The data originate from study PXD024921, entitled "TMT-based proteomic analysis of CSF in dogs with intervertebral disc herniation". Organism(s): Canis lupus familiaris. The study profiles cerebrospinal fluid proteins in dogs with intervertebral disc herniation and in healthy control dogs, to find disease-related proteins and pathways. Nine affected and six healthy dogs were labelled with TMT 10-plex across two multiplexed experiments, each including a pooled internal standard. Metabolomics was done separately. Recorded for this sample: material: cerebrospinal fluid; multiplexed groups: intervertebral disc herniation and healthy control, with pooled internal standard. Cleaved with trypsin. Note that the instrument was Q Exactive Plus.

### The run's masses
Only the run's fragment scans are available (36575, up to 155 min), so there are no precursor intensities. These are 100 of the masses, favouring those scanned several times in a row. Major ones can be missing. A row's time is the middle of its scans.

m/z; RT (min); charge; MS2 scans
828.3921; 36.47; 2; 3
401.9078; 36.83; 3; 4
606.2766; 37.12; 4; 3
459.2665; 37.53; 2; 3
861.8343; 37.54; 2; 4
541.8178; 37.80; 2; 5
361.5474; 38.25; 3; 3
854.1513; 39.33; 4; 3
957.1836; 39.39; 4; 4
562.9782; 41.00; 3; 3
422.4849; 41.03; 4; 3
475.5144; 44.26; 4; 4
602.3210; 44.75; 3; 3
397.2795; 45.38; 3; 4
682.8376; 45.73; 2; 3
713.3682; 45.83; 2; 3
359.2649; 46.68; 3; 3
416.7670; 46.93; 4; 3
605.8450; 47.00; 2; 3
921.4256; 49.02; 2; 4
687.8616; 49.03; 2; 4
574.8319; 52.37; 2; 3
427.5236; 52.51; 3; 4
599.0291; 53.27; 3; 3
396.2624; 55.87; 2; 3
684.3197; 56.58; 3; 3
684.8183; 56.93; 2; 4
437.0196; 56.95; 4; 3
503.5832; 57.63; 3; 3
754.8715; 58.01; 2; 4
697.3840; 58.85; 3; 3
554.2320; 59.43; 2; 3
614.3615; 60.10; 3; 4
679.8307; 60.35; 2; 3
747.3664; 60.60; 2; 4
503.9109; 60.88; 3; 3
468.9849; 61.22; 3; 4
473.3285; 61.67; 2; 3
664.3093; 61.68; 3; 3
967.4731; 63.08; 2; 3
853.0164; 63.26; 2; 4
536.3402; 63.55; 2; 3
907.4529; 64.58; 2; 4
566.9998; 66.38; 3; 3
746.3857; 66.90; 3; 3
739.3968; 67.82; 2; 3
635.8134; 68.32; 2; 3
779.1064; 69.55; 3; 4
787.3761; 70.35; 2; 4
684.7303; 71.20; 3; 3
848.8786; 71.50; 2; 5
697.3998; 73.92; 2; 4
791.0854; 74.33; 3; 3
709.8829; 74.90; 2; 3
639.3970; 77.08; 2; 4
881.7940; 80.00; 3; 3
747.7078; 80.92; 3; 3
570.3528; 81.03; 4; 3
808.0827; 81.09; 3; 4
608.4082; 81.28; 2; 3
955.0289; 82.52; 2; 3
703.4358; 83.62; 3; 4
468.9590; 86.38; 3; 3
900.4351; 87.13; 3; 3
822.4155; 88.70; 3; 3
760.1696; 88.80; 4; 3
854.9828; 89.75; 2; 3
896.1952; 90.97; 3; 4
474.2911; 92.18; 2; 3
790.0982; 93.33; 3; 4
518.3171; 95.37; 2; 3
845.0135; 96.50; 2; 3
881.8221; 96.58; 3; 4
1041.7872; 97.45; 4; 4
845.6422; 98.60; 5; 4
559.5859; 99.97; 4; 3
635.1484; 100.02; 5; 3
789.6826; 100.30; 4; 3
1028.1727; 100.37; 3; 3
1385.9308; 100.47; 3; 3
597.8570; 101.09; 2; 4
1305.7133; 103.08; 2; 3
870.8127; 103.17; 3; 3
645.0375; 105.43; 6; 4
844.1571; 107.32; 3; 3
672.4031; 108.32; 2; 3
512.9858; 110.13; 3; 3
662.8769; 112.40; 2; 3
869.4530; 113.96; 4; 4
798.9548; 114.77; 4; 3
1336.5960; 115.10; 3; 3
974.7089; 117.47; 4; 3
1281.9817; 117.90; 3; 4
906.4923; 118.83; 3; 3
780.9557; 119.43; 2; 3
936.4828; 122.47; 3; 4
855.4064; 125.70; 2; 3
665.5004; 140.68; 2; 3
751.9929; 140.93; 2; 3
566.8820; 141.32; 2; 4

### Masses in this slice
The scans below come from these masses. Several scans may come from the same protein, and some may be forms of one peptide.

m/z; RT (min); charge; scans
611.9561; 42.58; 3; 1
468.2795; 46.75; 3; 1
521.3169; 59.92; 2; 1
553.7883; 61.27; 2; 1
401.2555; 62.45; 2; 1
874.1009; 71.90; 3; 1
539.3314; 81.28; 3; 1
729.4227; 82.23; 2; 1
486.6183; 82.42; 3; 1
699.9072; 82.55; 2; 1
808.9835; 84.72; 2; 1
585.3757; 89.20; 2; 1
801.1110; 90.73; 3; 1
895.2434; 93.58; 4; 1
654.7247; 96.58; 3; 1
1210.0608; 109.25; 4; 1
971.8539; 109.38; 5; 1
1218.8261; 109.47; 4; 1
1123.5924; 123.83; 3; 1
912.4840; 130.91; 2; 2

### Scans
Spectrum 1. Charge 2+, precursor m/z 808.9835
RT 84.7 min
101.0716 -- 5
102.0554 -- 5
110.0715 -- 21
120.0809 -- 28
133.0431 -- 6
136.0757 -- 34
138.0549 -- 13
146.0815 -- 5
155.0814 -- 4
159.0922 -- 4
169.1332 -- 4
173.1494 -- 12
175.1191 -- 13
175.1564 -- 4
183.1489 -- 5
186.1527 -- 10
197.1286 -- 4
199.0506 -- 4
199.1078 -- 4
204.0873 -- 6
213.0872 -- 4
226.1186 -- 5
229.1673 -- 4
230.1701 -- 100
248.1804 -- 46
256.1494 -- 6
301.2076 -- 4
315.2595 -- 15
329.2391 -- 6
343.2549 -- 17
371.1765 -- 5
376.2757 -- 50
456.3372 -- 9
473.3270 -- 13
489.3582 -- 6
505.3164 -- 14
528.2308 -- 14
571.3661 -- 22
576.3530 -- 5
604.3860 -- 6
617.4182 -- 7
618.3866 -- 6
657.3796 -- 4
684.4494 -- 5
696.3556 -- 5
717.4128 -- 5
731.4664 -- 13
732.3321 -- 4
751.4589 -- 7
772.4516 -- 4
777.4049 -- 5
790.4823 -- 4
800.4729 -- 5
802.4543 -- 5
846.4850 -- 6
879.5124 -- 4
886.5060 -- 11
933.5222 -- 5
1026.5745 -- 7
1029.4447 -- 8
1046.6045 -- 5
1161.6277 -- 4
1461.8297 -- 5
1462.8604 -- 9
Fragment annotation:
230.1701  cleaved tag
376.2757  y1+
571.3661  b3+
343.2549  b1+
315.2595  a1+
731.4664  y4+
886.5060  b6+
456.3372  b2+
617.4182  y3+
489.3582  y2+
846.4850  y5+
933.5222  y6+
800.4729  prec-NH3++
684.4494  b4+
101.0716  Q immonium
1046.6045  y7+
1161.6277  y8+
Call: [TMT6plex]-ILDLSN[Deamidated]NQLK[TMT6plex] - 99%
From: Leucine rich alpha-2-glycoprotein 1 (LRG1, A0A8I3NTN1)

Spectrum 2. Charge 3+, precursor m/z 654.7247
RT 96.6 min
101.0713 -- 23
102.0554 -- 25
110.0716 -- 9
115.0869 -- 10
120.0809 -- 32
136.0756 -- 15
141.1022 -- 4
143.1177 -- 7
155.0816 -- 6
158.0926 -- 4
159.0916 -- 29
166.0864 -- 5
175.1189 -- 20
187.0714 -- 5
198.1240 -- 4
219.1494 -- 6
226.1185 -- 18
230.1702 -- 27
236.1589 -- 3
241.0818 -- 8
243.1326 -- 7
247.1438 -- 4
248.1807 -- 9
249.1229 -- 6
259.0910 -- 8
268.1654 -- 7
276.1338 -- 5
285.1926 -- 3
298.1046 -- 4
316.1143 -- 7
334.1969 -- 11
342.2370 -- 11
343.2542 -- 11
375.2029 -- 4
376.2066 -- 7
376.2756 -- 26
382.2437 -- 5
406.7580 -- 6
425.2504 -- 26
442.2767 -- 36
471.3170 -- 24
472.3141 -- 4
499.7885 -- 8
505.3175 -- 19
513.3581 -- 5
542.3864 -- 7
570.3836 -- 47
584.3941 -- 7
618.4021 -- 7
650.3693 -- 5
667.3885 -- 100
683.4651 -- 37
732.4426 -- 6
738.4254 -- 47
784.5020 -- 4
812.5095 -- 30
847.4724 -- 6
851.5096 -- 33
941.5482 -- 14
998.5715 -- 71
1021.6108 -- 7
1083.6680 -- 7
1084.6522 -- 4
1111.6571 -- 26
Fragment annotation:
667.3885  y6+
998.5715  b7+
738.4254  y7+
570.3836  b3+
683.4651  b4+
442.2767  y4+
851.5096  y8+
812.5095  b5+
230.1702  cleaved tag
1111.6571  b8+
425.2504  y4-NH3+
102.0554  E immonium
471.3170  b2+
101.0713  Q immonium
175.1189  y1+
226.1185  internal PQ
941.5482  b6+
334.1969  y6++
343.2542  b1+
241.0818  internal EE-H2O
259.0910  internal EE
316.1143  internal EEG
542.3864  a3+
243.1326  internal LE
268.1654  internal PGL
1083.6680  a8+
1021.6108  y10+
155.0816  internal PG
187.0714  internal EG
158.0926  y1-NH3+
198.1240  internal PQ-CO
298.1046  internal EEG-H2O
Call: [TMT6plex]-LQVLEEGLLAPQPGLR - 99%
From: Leucine rich alpha-2-glycoprotein 1 (LRG1, A0A8I3NTN1)

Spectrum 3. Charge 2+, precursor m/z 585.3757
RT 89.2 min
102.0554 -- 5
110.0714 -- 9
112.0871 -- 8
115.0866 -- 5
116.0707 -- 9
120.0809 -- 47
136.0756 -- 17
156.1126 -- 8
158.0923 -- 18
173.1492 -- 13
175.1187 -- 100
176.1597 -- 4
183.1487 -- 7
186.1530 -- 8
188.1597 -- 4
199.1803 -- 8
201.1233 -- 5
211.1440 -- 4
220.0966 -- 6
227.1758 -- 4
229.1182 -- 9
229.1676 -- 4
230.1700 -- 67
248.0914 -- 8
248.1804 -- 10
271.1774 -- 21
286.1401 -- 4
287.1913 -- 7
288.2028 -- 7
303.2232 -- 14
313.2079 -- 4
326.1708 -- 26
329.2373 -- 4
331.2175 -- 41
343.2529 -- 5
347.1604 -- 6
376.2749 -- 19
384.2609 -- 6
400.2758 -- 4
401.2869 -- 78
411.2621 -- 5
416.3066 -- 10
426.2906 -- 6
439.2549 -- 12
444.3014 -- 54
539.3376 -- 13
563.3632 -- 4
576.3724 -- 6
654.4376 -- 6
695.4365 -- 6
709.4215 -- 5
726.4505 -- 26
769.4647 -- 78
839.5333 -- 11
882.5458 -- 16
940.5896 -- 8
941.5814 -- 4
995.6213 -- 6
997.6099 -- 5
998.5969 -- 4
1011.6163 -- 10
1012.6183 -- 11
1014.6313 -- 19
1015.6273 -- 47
Fragment annotation:
175.1187  y1+
401.2869  y3+
769.4647  b5+
230.1700  cleaved tag
444.3014  b2+
331.2175  b1+
726.4505  y6+
326.1708  internal PLD
271.1774  y2-NH3+
158.0923  y1-NH3+
882.5458  b6+
303.2232  a1+
439.2549  internal LPLD
839.5333  y7+
416.3066  a2+
229.1182  internal LD
199.1803  internal LL-CO
112.0871  R-NH3 immonium
288.2028  y2+
183.1487  internal LP-CO
654.4376  b4+
384.2609  y3-NH3+
576.3724  prec-H2O++
426.2906  b2-H2O+
201.1233  internal LD-CO
709.4215  y6-NH3+
411.2621  y7-H2O++
211.1440  internal LP
227.1758  internal LL
Call: [TMT6plex]-TLPLDLLR - 99%
From: Leucine rich alpha-2-glycoprotein 1 (LRG1, A0A8I3NTN1)

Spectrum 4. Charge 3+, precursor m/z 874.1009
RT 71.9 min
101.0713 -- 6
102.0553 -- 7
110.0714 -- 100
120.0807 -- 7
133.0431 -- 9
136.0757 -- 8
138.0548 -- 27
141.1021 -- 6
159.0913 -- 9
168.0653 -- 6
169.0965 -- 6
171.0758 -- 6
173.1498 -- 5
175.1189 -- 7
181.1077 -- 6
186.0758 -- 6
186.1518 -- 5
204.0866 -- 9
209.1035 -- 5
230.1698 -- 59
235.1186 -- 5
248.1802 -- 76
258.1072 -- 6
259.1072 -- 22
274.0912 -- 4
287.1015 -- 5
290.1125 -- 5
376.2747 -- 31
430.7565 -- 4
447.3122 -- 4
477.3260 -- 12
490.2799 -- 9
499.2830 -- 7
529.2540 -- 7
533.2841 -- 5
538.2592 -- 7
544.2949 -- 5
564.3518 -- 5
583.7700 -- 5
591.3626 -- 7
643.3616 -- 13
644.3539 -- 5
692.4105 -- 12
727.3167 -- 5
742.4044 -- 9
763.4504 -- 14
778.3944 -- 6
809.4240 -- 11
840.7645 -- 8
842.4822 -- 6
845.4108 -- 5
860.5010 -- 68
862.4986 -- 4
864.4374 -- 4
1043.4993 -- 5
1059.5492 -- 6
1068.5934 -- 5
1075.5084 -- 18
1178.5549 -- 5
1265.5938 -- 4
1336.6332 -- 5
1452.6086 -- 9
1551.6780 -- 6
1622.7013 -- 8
Fragment annotation: none made
Call: no confident match

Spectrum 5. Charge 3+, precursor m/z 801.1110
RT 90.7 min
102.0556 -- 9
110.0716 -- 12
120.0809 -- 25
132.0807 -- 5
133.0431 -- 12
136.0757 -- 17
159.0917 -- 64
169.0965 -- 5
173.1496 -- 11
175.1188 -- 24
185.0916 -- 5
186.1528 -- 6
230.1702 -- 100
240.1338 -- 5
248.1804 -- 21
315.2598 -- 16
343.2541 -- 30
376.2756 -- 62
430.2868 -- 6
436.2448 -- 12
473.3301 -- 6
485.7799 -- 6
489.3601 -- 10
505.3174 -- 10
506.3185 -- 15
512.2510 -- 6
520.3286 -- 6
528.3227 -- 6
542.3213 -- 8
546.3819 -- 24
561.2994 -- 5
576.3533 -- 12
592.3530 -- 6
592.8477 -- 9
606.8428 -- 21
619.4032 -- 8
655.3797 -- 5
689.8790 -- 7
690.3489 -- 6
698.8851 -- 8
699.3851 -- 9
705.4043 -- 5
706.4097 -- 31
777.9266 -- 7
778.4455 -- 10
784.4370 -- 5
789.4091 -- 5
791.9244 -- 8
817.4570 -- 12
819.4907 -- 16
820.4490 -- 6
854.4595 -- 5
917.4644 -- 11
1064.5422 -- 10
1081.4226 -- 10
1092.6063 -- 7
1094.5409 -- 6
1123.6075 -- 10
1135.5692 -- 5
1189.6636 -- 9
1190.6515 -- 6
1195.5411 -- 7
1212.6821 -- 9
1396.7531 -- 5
Fragment annotation:
230.1702  cleaved tag
159.0917  W immonium
376.2756  y1+
706.4097  y4+
546.3819  y3+
606.8428  b8++
819.4907  y5+
436.2448  b5++
133.0431  C(cam) immonium
489.3601  y2+
1212.6821  b8+
102.0556  E immonium
699.3851  b10++ isotope
1189.6636  y8+
542.3213  b7++
791.9244  b11++
698.8851  b10++
689.8790  b10-H2O++
1092.6063  y7+
485.7799  b6++
1396.7531  b10+
854.4595  b5-NH3+
Call: [TMT6plex]-ENRLEVLEPSWLC[Carbamidomethyl]GLK[TMT6plex] - 90%
From: Leucine rich alpha-2-glycoprotein 1 (LRG1, A0A8I3NTN1)

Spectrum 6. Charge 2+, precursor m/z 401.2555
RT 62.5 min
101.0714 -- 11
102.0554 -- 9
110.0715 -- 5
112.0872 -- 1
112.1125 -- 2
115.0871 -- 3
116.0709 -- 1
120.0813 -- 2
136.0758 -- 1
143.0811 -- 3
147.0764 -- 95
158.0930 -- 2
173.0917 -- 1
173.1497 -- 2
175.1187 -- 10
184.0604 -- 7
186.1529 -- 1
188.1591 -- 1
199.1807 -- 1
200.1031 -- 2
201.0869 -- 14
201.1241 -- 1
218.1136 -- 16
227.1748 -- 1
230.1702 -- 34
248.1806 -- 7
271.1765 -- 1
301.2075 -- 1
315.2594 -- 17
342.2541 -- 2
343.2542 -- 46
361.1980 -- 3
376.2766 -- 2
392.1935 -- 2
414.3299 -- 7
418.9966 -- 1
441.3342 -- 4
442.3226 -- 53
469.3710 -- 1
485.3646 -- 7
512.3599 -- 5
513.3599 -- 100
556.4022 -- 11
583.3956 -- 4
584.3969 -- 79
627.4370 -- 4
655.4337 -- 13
Fragment annotation:
147.0764  y2+
584.3969  b4+
343.2542  b1+
230.1702  cleaved tag
315.2594  a1+
218.1136  y3+
655.4337  b5+
556.4022  a4+
627.4370  a5+
115.0871  internal AA-CO
143.0811  internal AA
200.1031  y3-H2O+
Call: [TMT6plex]-LAAVAAG - 70%
From: Leucine rich alpha-2-glycoprotein 1 (LRG1, A0A8I3NTN1), if the peptide is right

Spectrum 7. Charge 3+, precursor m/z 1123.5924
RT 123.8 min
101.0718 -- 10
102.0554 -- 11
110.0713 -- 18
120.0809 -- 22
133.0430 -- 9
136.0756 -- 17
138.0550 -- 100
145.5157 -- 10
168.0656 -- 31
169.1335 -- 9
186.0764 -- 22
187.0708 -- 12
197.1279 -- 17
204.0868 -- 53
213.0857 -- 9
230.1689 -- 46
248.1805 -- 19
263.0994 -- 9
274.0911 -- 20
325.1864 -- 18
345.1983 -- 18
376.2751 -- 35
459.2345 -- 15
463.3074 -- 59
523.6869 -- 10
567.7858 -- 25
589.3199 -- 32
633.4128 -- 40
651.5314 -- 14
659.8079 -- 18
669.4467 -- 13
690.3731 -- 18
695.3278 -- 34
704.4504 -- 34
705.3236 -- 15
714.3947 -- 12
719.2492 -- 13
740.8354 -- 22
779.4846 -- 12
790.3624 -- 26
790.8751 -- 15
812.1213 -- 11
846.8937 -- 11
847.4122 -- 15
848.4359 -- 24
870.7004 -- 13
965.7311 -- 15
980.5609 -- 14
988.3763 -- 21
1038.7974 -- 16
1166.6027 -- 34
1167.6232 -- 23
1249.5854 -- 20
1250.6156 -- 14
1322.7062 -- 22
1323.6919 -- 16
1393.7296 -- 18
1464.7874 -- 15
Fragment annotation: none made
Call: no confident match

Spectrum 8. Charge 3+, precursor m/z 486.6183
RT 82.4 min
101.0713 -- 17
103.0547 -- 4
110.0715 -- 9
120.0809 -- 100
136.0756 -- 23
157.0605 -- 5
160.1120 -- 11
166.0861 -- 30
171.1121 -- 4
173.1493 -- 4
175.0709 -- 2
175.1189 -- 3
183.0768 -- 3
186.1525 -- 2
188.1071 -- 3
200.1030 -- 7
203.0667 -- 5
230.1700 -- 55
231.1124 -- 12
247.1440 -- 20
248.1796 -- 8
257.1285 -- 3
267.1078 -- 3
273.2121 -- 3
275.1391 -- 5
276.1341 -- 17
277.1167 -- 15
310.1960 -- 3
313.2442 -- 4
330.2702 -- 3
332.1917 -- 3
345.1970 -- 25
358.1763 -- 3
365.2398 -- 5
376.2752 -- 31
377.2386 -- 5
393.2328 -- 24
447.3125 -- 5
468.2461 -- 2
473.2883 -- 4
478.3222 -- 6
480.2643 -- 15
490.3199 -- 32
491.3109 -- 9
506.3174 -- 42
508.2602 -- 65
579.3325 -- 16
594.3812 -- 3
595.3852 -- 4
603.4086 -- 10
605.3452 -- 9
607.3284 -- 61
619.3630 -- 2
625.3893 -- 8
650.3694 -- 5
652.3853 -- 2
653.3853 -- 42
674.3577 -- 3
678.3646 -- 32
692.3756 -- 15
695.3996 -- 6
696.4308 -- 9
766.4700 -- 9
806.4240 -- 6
Fragment annotation:
120.0809  F immonium
230.1700  cleaved tag
506.3174  b2+
653.3853  b3+
490.3199  y2+
376.2752  y1+
393.2328  b1+
136.0756  Y immonium
692.3756  y4+
605.3452  y3+
766.4700  b4+
625.3893  a3+
478.3222  a2+
365.2398  a1+
473.2883  y2-NH3+
Call: [TMT6plex]-YLFLSDNK[TMT6plex] - 99%
From: Leucine rich alpha-2-glycoprotein 1 (LRG1, A0A8I3NTN1)

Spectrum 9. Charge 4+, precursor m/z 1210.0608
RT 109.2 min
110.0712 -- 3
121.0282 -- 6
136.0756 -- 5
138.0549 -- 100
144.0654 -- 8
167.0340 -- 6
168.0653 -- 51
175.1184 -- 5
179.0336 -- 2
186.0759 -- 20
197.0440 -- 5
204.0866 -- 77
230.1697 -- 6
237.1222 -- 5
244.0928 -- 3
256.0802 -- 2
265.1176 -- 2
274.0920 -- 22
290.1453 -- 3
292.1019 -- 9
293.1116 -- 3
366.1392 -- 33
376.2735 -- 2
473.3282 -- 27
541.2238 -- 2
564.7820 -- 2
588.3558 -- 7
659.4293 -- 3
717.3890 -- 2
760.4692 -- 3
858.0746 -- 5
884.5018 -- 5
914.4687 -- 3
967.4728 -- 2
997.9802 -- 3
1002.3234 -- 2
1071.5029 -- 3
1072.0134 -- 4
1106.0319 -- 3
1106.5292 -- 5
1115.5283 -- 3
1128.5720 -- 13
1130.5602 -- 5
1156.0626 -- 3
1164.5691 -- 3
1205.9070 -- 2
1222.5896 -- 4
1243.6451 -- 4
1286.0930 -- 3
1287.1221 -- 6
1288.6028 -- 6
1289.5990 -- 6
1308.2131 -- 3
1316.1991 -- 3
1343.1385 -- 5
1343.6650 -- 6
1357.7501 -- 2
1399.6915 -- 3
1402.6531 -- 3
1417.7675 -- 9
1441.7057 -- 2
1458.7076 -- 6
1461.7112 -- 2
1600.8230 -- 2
Fragment annotation:
138.0549  oxonium HexNAc fragment
204.0866  oxonium HexNAc
168.0653  oxonium HexNAc-2H2O
366.1392  oxonium HexHexNAc
473.3282  y2+
274.0920  oxonium NeuAc-H2O
186.0759  oxonium HexNAc-H2O
292.1019  oxonium NeuAc
1417.7675  Y1++
144.0654  oxonium HexNAc fragment
230.1697  cleaved tag
884.5018  b6+
1243.6451  b9+
760.4692  y5+
659.4293  y4+
1316.1991  Y0++
376.2735  y1+
Call: [TMT6plex]-GLQQLDMLDLSN[Glycan:HexNAc4Hex5NeuAc2]NSLTSVPK[TMT6plex] via the M+1 peak - 90%
From: Leucine rich alpha-2-glycoprotein 1 (LRG1, A0A8I3NTN1)

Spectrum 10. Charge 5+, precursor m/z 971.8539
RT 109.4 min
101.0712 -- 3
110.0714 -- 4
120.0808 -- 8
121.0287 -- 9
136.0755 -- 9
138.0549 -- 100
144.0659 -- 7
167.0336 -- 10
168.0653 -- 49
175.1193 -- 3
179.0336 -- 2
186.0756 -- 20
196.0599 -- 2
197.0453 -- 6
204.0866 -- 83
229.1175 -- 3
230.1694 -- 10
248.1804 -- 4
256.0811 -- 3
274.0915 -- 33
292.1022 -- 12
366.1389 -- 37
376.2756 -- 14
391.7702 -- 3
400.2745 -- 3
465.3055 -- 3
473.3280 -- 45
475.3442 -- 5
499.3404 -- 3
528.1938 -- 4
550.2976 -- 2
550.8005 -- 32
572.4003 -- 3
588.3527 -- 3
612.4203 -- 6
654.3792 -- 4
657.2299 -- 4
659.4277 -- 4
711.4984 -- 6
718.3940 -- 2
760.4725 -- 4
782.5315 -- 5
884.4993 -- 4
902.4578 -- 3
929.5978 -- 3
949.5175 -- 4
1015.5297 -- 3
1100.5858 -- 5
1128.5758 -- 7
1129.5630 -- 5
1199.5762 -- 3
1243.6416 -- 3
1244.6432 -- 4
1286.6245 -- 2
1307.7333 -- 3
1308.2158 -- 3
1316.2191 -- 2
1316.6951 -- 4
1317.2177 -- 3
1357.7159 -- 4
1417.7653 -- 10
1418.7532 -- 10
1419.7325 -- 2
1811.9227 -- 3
Fragment annotation:
138.0549  oxonium HexNAc fragment
204.0866  oxonium HexNAc
168.0653  oxonium HexNAc-2H2O
473.3280  y2+
366.1389  oxonium HexHexNAc
186.0756  oxonium HexNAc-H2O
376.2756  y1+
230.1694  cleaved tag
1417.7653  Y1++
144.0659  oxonium HexNAc fragment
760.4725  y5+
1244.6432  b9+ isotope
659.4277  y4+
884.4993  b6+
528.1938  oxonium Hex2HexNAc
1243.6416  b9+
1015.5297  b7+
101.0712  Q immonium
572.4003  y3+
400.2745  b2+
229.1175  internal LD
1316.2191  Y0++
Call: [TMT6plex]-GLQQLDMLDLSNNSLTSVPK[TMT6plex], glycosylated (about 2223 Da of glycan, composition uncertain), taking the precursor as the M+1 isotope peak - 90%
From: Leucine rich alpha-2-glycoprotein 1 (LRG1, A0A8I3NTN1)

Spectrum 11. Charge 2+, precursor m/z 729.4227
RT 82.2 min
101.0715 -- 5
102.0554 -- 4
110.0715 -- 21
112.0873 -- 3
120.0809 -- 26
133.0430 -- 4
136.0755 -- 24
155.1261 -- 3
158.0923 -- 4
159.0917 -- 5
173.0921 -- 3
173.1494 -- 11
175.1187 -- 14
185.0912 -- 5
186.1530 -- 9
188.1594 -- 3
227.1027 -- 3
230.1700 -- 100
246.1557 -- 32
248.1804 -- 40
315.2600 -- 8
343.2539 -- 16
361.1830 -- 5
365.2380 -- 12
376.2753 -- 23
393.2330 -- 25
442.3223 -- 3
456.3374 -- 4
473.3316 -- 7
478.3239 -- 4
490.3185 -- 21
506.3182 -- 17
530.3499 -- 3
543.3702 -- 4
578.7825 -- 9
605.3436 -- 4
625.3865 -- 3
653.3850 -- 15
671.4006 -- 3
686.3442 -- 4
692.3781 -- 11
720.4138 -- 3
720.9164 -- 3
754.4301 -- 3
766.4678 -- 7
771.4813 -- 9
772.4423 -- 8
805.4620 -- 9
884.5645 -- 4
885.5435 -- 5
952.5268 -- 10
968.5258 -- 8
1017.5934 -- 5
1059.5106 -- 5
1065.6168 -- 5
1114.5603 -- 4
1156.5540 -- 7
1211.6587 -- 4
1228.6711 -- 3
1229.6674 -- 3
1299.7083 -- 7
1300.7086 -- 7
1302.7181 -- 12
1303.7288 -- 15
Same neutral mass as scan 8, at another charge and at about the same time. Shared peaks include scan 8's b1+, b2+, b3+, b4+, y1+, y2+, y3+ and y4+.
Fragment annotation:
230.1700  cleaved tag
120.0809  F immonium
393.2330  b1+
136.0755  Y immonium
376.2753  y1+
490.3185  y2+
506.3182  b2+
653.3850  b3+
365.2380  a1+
692.3781  y4+
952.5268  y6+
805.4620  y5+
968.5258  b6+
766.4678  b4+
1065.6168  y7+
478.3239  a2+
605.3436  y3+
720.9164  prec-NH3++
720.4138  prec-H2O++
625.3865  a3+
Call: [TMT6plex]-YLFLSDNK[TMT6plex] - 99%
From: Leucine rich alpha-2-glycoprotein 1 (LRG1, A0A8I3NTN1)

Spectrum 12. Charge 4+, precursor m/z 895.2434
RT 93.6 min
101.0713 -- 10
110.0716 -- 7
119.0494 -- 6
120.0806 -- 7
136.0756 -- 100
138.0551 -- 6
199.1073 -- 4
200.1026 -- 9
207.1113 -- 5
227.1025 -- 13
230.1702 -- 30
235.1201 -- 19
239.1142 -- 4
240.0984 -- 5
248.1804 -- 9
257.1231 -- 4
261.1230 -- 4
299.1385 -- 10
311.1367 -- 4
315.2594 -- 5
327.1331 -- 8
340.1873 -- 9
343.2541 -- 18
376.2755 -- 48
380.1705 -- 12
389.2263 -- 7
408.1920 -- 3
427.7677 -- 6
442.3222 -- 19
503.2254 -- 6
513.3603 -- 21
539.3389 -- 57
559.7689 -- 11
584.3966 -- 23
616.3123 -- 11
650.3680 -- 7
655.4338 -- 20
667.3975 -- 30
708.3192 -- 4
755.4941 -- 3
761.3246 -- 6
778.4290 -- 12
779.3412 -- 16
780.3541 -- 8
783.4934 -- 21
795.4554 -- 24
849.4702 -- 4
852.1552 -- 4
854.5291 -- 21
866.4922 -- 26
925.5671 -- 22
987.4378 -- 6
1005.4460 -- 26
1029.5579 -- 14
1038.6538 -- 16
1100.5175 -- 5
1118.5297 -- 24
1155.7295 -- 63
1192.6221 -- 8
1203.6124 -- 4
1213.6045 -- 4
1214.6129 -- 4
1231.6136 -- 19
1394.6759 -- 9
Fragment annotation:
376.2755  y1+
230.1702  cleaved tag
584.3966  b4+
854.5291  b8+
783.4934  b7+
655.4338  b5+
343.2541  b1+
101.0713  Q immonium
120.0806  F immonium
315.2594  a1+
755.4941  a7+
Call: [TMT6plex]-LAAVAAGAFRGLQQLDM[Oxidation]LDLSN[Deamidated]NSLTSVPK[TMT6plex] via the M+2 peak - 25%; alternatively [TMT6plex]-LAAVAAGAFRGLQQLDM[Oxidation]LDLSNN[Deamidated]SLTSVPK[TMT6plex] via the M+2 peak - 20%; alternatively [TMT6plex]-LAAVAAGAFRGLQ[Deamidated]QLDM[Oxidation]LDLSNNSLTSVPK[TMT6plex] via the M+2 peak - 5%; alternatively [TMT6plex]-LAAVAAGAFRGLQQ[Deamidated]LDM[Oxidation]LDLSNNSLTSVPK[TMT6plex] via the M+2 peak - 5%
From: Leucine rich alpha-2-glycoprotein 1 (LRG1, A0A8I3NTN1), if the peptide is right

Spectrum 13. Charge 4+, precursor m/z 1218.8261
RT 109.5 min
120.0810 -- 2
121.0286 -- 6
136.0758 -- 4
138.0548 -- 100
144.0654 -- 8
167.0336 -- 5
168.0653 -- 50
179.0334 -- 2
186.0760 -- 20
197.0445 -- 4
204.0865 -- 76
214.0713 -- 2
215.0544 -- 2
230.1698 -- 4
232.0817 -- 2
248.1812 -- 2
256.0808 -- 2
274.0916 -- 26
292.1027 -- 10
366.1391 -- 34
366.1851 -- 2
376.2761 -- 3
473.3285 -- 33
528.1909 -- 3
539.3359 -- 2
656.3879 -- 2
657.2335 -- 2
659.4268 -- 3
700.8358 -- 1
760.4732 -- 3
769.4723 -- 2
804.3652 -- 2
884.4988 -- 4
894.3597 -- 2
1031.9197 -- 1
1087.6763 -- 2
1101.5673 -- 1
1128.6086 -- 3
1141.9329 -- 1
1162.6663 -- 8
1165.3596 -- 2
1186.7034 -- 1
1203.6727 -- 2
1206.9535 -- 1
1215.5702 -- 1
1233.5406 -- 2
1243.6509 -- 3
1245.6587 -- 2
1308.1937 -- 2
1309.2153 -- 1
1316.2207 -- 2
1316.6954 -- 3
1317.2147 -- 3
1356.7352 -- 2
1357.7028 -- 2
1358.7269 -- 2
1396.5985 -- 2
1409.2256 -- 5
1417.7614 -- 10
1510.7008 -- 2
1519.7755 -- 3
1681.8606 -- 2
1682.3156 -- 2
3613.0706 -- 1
Fragment annotation:
138.0548  oxonium HexNAc fragment
204.0865  oxonium HexNAc
168.0653  oxonium HexNAc-2H2O
366.1391  oxonium HexHexNAc
473.3285  y2+
186.0760  oxonium HexNAc-H2O
1417.7614  Y1++
144.0654  oxonium HexNAc fragment
884.4988  b6+
230.1698  cleaved tag
528.1909  oxonium Hex2HexNAc
1243.6509  b9+
760.4732  y5+
659.4268  y4+
376.2761  y1+
769.4723  b5+
656.3879  b4+
1356.7352  b10+
1316.2207  Y0++
Call: [TMT6plex]-GLQQLDMLDLSNNSLTSVPK[TMT6plex] plus an N-glycan near 2239 Da; its composition is open, taking the precursor as the M+2 isotope peak - 90%
From: Leucine rich alpha-2-glycoprotein 1 (LRG1, A0A8I3NTN1)

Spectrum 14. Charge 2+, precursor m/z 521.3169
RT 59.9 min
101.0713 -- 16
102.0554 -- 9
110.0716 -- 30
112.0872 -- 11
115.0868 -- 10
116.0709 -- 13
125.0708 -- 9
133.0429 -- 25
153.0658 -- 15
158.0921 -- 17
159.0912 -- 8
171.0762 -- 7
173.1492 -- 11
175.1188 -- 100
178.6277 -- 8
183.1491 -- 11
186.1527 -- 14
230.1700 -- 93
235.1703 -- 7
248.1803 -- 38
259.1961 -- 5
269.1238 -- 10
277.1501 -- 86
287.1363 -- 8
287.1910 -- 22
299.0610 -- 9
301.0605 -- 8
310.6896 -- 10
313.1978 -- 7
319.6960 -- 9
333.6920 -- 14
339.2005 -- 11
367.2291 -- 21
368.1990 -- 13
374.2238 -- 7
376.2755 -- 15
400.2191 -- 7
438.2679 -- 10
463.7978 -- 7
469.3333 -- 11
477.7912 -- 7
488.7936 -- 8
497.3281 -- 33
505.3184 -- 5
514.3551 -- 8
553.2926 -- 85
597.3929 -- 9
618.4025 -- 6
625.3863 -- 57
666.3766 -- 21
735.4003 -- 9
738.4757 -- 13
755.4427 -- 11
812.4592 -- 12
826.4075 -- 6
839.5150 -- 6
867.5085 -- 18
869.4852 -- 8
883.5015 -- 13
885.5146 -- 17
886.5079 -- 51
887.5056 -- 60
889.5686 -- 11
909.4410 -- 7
Fragment annotation:
175.1188  y1+
230.1700  cleaved tag
625.3863  b4+
497.3281  b3+
287.1910  b1+
867.5085  b6+
158.0921  y1-NH3+
101.0713  Q immonium
738.4757  b5+
112.0872  R-NH3 immonium
755.4427  y6+
469.3333  a3+
339.2005  internal PLQ
597.3929  a4+
102.0554  E immonium
287.1363  y2-NH3+
400.2191  y3-NH3+
839.5150  a6+
259.1961  a1+
Call: [TMT6plex]-GPLQLER - 95%
From: Leucine rich alpha-2-glycoprotein 1 (LRG1, A0A8I3NTN1)

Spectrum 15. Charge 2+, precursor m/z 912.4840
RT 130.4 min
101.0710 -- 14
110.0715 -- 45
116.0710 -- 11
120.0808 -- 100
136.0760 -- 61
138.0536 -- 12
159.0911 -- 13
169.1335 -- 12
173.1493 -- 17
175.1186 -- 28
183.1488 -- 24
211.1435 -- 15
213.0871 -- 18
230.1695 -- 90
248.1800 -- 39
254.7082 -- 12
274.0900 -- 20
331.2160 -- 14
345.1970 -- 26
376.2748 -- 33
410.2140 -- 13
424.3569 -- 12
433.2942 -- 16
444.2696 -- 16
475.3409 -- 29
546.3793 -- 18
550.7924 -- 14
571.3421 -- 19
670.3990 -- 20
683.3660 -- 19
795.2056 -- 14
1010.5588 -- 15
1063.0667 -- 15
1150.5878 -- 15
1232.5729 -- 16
Fragment annotation: none made
Call: unknown

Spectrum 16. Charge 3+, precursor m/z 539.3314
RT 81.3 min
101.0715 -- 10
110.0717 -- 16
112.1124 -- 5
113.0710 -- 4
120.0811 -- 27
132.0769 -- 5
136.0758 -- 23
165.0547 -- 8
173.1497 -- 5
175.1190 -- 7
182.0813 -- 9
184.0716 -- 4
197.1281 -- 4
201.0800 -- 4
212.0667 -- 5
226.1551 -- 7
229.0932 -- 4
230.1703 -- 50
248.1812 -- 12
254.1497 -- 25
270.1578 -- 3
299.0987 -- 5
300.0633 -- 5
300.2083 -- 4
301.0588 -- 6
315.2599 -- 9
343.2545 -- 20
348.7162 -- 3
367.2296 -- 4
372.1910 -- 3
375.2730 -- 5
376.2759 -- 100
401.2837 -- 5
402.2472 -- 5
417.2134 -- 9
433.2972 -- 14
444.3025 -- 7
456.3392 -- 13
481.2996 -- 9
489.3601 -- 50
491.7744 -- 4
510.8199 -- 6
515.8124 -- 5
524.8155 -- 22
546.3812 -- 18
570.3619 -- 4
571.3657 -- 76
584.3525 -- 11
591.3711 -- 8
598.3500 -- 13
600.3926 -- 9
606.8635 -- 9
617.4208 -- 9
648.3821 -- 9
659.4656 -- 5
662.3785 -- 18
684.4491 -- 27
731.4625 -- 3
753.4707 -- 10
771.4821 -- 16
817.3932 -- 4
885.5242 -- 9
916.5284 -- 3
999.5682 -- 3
Against scan 1, the neutral mass is about 0.98 Da lighter. Shared peaks include scan 1's b1+, b2+, b3+, b4+, y1+, y2+, y3+ and y4+. Moved by the same mass: that scan's b6+ to 885.5242.
Fragment annotation:
376.2759  y1+
571.3657  b3+
489.3601  y2+
230.1703  cleaved tag
684.4491  b4+
343.2545  b1+
771.4821  b5+
456.3392  b2+
753.4707  b5-H2O+
101.0715  Q immonium
315.2599  a1+
600.3926  y3-NH3+
617.4208  y3+
885.5242  b6+
229.0932  internal NN
999.5682  b7+
731.4625  y4+
Call: [TMT6plex]-ILDLSNNQLK[TMT6plex] - 99%
From: Leucine rich alpha-2-glycoprotein 1 (LRG1, A0A8I3NTN1)

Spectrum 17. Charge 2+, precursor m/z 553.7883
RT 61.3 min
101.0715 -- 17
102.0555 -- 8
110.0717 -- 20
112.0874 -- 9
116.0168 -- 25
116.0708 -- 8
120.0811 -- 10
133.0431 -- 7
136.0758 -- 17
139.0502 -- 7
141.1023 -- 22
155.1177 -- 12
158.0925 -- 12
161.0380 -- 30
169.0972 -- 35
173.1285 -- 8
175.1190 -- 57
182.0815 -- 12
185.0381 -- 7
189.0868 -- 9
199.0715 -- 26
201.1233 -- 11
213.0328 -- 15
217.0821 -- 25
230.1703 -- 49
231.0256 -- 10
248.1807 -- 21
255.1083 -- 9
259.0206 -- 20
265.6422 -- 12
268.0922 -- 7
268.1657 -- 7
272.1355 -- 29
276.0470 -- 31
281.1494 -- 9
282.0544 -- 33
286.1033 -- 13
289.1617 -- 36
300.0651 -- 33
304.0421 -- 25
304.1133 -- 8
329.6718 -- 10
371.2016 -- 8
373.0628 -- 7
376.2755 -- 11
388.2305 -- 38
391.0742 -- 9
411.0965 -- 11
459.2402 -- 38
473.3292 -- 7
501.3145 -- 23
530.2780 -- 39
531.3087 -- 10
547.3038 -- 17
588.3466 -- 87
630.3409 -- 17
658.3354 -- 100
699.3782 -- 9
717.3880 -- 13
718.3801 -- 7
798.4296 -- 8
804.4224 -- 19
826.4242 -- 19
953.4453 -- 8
Fragment annotation:
658.3354  b4+
230.1703  cleaved tag
530.2780  b3+
459.2402  b2+
826.4242  b6+
136.0758  Y immonium
630.3409  a4+
101.0715  Q immonium
182.0815  y1+
281.1494  y2+
798.4296  a6+
Call: [TMT6plex]-NDAQPAVY - 98%
From: Ig-like domain-containing protein (A0A8I3NNP1)

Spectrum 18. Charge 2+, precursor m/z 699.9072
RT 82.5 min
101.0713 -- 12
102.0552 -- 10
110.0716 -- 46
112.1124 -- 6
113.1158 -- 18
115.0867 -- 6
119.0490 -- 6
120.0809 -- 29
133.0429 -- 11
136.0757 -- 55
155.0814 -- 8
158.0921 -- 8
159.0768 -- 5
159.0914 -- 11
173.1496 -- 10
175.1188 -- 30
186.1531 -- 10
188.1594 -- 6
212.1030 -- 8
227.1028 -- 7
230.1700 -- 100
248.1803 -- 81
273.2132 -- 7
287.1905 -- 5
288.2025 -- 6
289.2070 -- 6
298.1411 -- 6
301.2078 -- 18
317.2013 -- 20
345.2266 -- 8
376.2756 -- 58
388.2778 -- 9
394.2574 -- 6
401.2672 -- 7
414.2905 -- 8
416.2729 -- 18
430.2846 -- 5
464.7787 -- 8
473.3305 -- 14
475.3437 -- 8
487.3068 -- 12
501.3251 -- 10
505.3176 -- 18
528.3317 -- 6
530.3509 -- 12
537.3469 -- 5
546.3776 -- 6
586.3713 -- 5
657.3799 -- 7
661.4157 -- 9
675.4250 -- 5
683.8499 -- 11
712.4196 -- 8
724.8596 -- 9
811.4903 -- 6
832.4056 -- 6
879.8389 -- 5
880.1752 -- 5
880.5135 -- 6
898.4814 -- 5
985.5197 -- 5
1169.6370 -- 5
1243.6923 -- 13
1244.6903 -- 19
Fragment annotation:
230.1700  cleaved tag
175.1188  y1+
301.2078  b1+
473.3305  a3+
159.0914  W immonium
501.3251  b3+
414.2905  b2+
158.0921  y1-NH3+
712.4196  b5+
273.2132  a1+
811.4903  b6+
898.4814  y7+
985.5197  y8+
Call: [TMT6plex]-ALSPNVLNWR - 90%
From: Pentraxin family member (CRP, A0A8C0T016)

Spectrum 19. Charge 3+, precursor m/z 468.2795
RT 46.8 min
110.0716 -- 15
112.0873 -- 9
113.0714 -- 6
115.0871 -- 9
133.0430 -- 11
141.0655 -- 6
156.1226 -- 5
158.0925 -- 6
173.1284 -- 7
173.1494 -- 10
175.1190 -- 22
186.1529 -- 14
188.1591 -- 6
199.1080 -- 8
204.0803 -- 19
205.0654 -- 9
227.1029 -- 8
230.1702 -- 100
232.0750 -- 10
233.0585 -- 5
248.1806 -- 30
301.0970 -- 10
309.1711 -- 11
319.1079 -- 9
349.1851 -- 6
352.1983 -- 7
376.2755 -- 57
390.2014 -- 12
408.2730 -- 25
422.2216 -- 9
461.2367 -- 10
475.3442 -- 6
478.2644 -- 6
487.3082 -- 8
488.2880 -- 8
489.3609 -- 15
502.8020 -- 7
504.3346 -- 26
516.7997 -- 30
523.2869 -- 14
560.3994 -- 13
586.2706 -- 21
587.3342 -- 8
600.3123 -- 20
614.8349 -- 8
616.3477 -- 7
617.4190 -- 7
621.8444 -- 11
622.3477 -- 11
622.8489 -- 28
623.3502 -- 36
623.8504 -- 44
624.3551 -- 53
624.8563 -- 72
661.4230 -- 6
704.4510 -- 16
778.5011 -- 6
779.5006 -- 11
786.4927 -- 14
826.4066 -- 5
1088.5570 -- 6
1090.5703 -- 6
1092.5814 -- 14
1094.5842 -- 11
Fragment annotation:
230.1702  cleaved tag
376.2755  y1+
600.3123  b3-NH3+
489.3609  y2+
786.4927  y5+
560.3994  y3+
390.2014  b1+
133.0430  C(cam) immonium
309.1711  b3++
461.2367  b2+
112.0873  R-NH3 immonium
422.2216  b5++
349.1851  b4-NH3++
826.4066  b5-NH3+
Call: [TMT6plex]-C[Carbamidomethyl]ARPEALK[TMT6plex] - 99%
From: Leucine rich alpha-2-glycoprotein 1 (LRG1, A0A8I3NTN1)

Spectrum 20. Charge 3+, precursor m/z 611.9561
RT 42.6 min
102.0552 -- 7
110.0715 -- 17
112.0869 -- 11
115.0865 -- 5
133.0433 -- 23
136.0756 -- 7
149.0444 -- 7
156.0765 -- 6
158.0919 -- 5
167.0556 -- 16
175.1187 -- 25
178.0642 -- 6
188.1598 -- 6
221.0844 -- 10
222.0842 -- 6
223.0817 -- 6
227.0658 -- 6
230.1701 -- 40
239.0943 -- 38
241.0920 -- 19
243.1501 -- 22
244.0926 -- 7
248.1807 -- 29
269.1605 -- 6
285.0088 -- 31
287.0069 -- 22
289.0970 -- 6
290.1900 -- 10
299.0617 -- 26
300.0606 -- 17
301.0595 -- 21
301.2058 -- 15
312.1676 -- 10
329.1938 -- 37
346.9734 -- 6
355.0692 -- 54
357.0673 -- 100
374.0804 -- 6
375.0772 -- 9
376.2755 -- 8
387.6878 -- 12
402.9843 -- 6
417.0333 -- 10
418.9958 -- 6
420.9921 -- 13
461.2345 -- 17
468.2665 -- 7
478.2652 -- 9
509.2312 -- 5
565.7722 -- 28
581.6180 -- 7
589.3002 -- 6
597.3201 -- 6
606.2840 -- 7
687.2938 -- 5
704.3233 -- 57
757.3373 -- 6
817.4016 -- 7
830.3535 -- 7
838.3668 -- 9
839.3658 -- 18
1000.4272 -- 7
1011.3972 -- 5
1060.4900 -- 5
Fragment annotation:
704.3233  b4+
230.1701  cleaved tag
329.1938  y3+
565.7722  y9++
175.1187  y1+
133.0433  C(cam) immonium
243.1501  y4++
461.2345  b2+
301.2058  b1+
387.6878  y6++
112.0869  R-NH3 immonium
312.1676  y3-NH3+
102.0552  E immonium
1000.4272  y8-NH3+
468.2665  y4-NH3+
606.2840  prec-NH3+++
817.4016  b5+
757.3373  y6-NH3+
589.3002  b3+
1060.4900  b7+
509.2312  y8++
158.0919  y1-NH3+
687.2938  b4-NH3+
Call: [TMT6plex]-AC[Carbamidomethyl]QDINEC[Carbamidomethyl]ERPGR - 99%
From: Latent-transforming growth factor beta-binding protein 1 (LTBP1, A0A8P0SBA8)

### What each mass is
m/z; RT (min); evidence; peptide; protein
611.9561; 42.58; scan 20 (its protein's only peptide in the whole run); [TMT6plex]-AC[Carbamidomethyl]QDINEC[Carbamidomethyl]ERPGR; LTBP1 (rests on one peptide)
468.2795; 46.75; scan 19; [TMT6plex]-C[Carbamidomethyl]ARPEALK[TMT6plex]; LRG1
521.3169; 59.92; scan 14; [TMT6plex]-GPLQLER; LRG1
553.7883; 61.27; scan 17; [TMT6plex]-NDAQPAVY; Ig-like domain-containing protein (A0A8I3NNP1)
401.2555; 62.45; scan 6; [TMT6plex]-LAAVAAG (uncertain); LRG1, if the peptide is right
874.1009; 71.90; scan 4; not assigned; -
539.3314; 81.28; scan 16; [TMT6plex]-ILDLSNNQLK[TMT6plex]; LRG1
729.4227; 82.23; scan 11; [TMT6plex]-YLFLSDNK[TMT6plex]; LRG1
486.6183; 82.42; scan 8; [TMT6plex]-YLFLSDNK[TMT6plex]; LRG1
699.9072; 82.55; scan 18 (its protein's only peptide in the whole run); [TMT6plex]-ALSPNVLNWR; CRP (rests on one peptide)
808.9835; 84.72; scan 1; [TMT6plex]-ILDLSN[Deamidated]NQLK[TMT6plex]; LRG1
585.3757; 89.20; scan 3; [TMT6plex]-TLPLDLLR; LRG1
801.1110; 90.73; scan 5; [TMT6plex]-ENRLEVLEPSWLC[Carbamidomethyl]GLK[TMT6plex]; LRG1
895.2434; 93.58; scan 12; [TMT6plex]-LAAVAAGAFRGLQQLDM[Oxidation]LDLSN[Deamidated]NSLTSVPK[TMT6plex] via the M+2 peak (only a guess); LRG1, if the peptide is right
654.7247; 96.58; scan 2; [TMT6plex]-LQVLEEGLLAPQPGLR; LRG1
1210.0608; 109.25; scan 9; [TMT6plex]-GLQQLDMLDLSN[Glycan:HexNAc4Hex5NeuAc2]NSLTSVPK[TMT6plex] via the M+1 peak; LRG1
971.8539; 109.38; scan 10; [TMT6plex]-GLQQLDMLDLSNNSLTSVPK[TMT6plex] with an N-glycan of about 2223 Da, composition not settled, taking the precursor as the M+1 isotope peak; LRG1
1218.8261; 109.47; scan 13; [TMT6plex]-GLQQLDMLDLSNNSLTSVPK[TMT6plex] with an N-glycan of about 2239 Da, composition not settled, taking the precursor as the M+2 isotope peak; LRG1
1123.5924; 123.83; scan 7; not assigned; -
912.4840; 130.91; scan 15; not assigned; -

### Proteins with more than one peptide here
- Scans 1, 2, 3, 5, 8, 9, 10, 11, 13, 14, 16 and 19: 8 peptides of Leucine rich alpha-2-glycoprotein 1 (LRG1, A0A8I3NTN1). These scans cover residues 156-171, 199-223, 231-254, 265-284 and 336-343 of its 354 residues. Scans 6 and 12 may belong here too.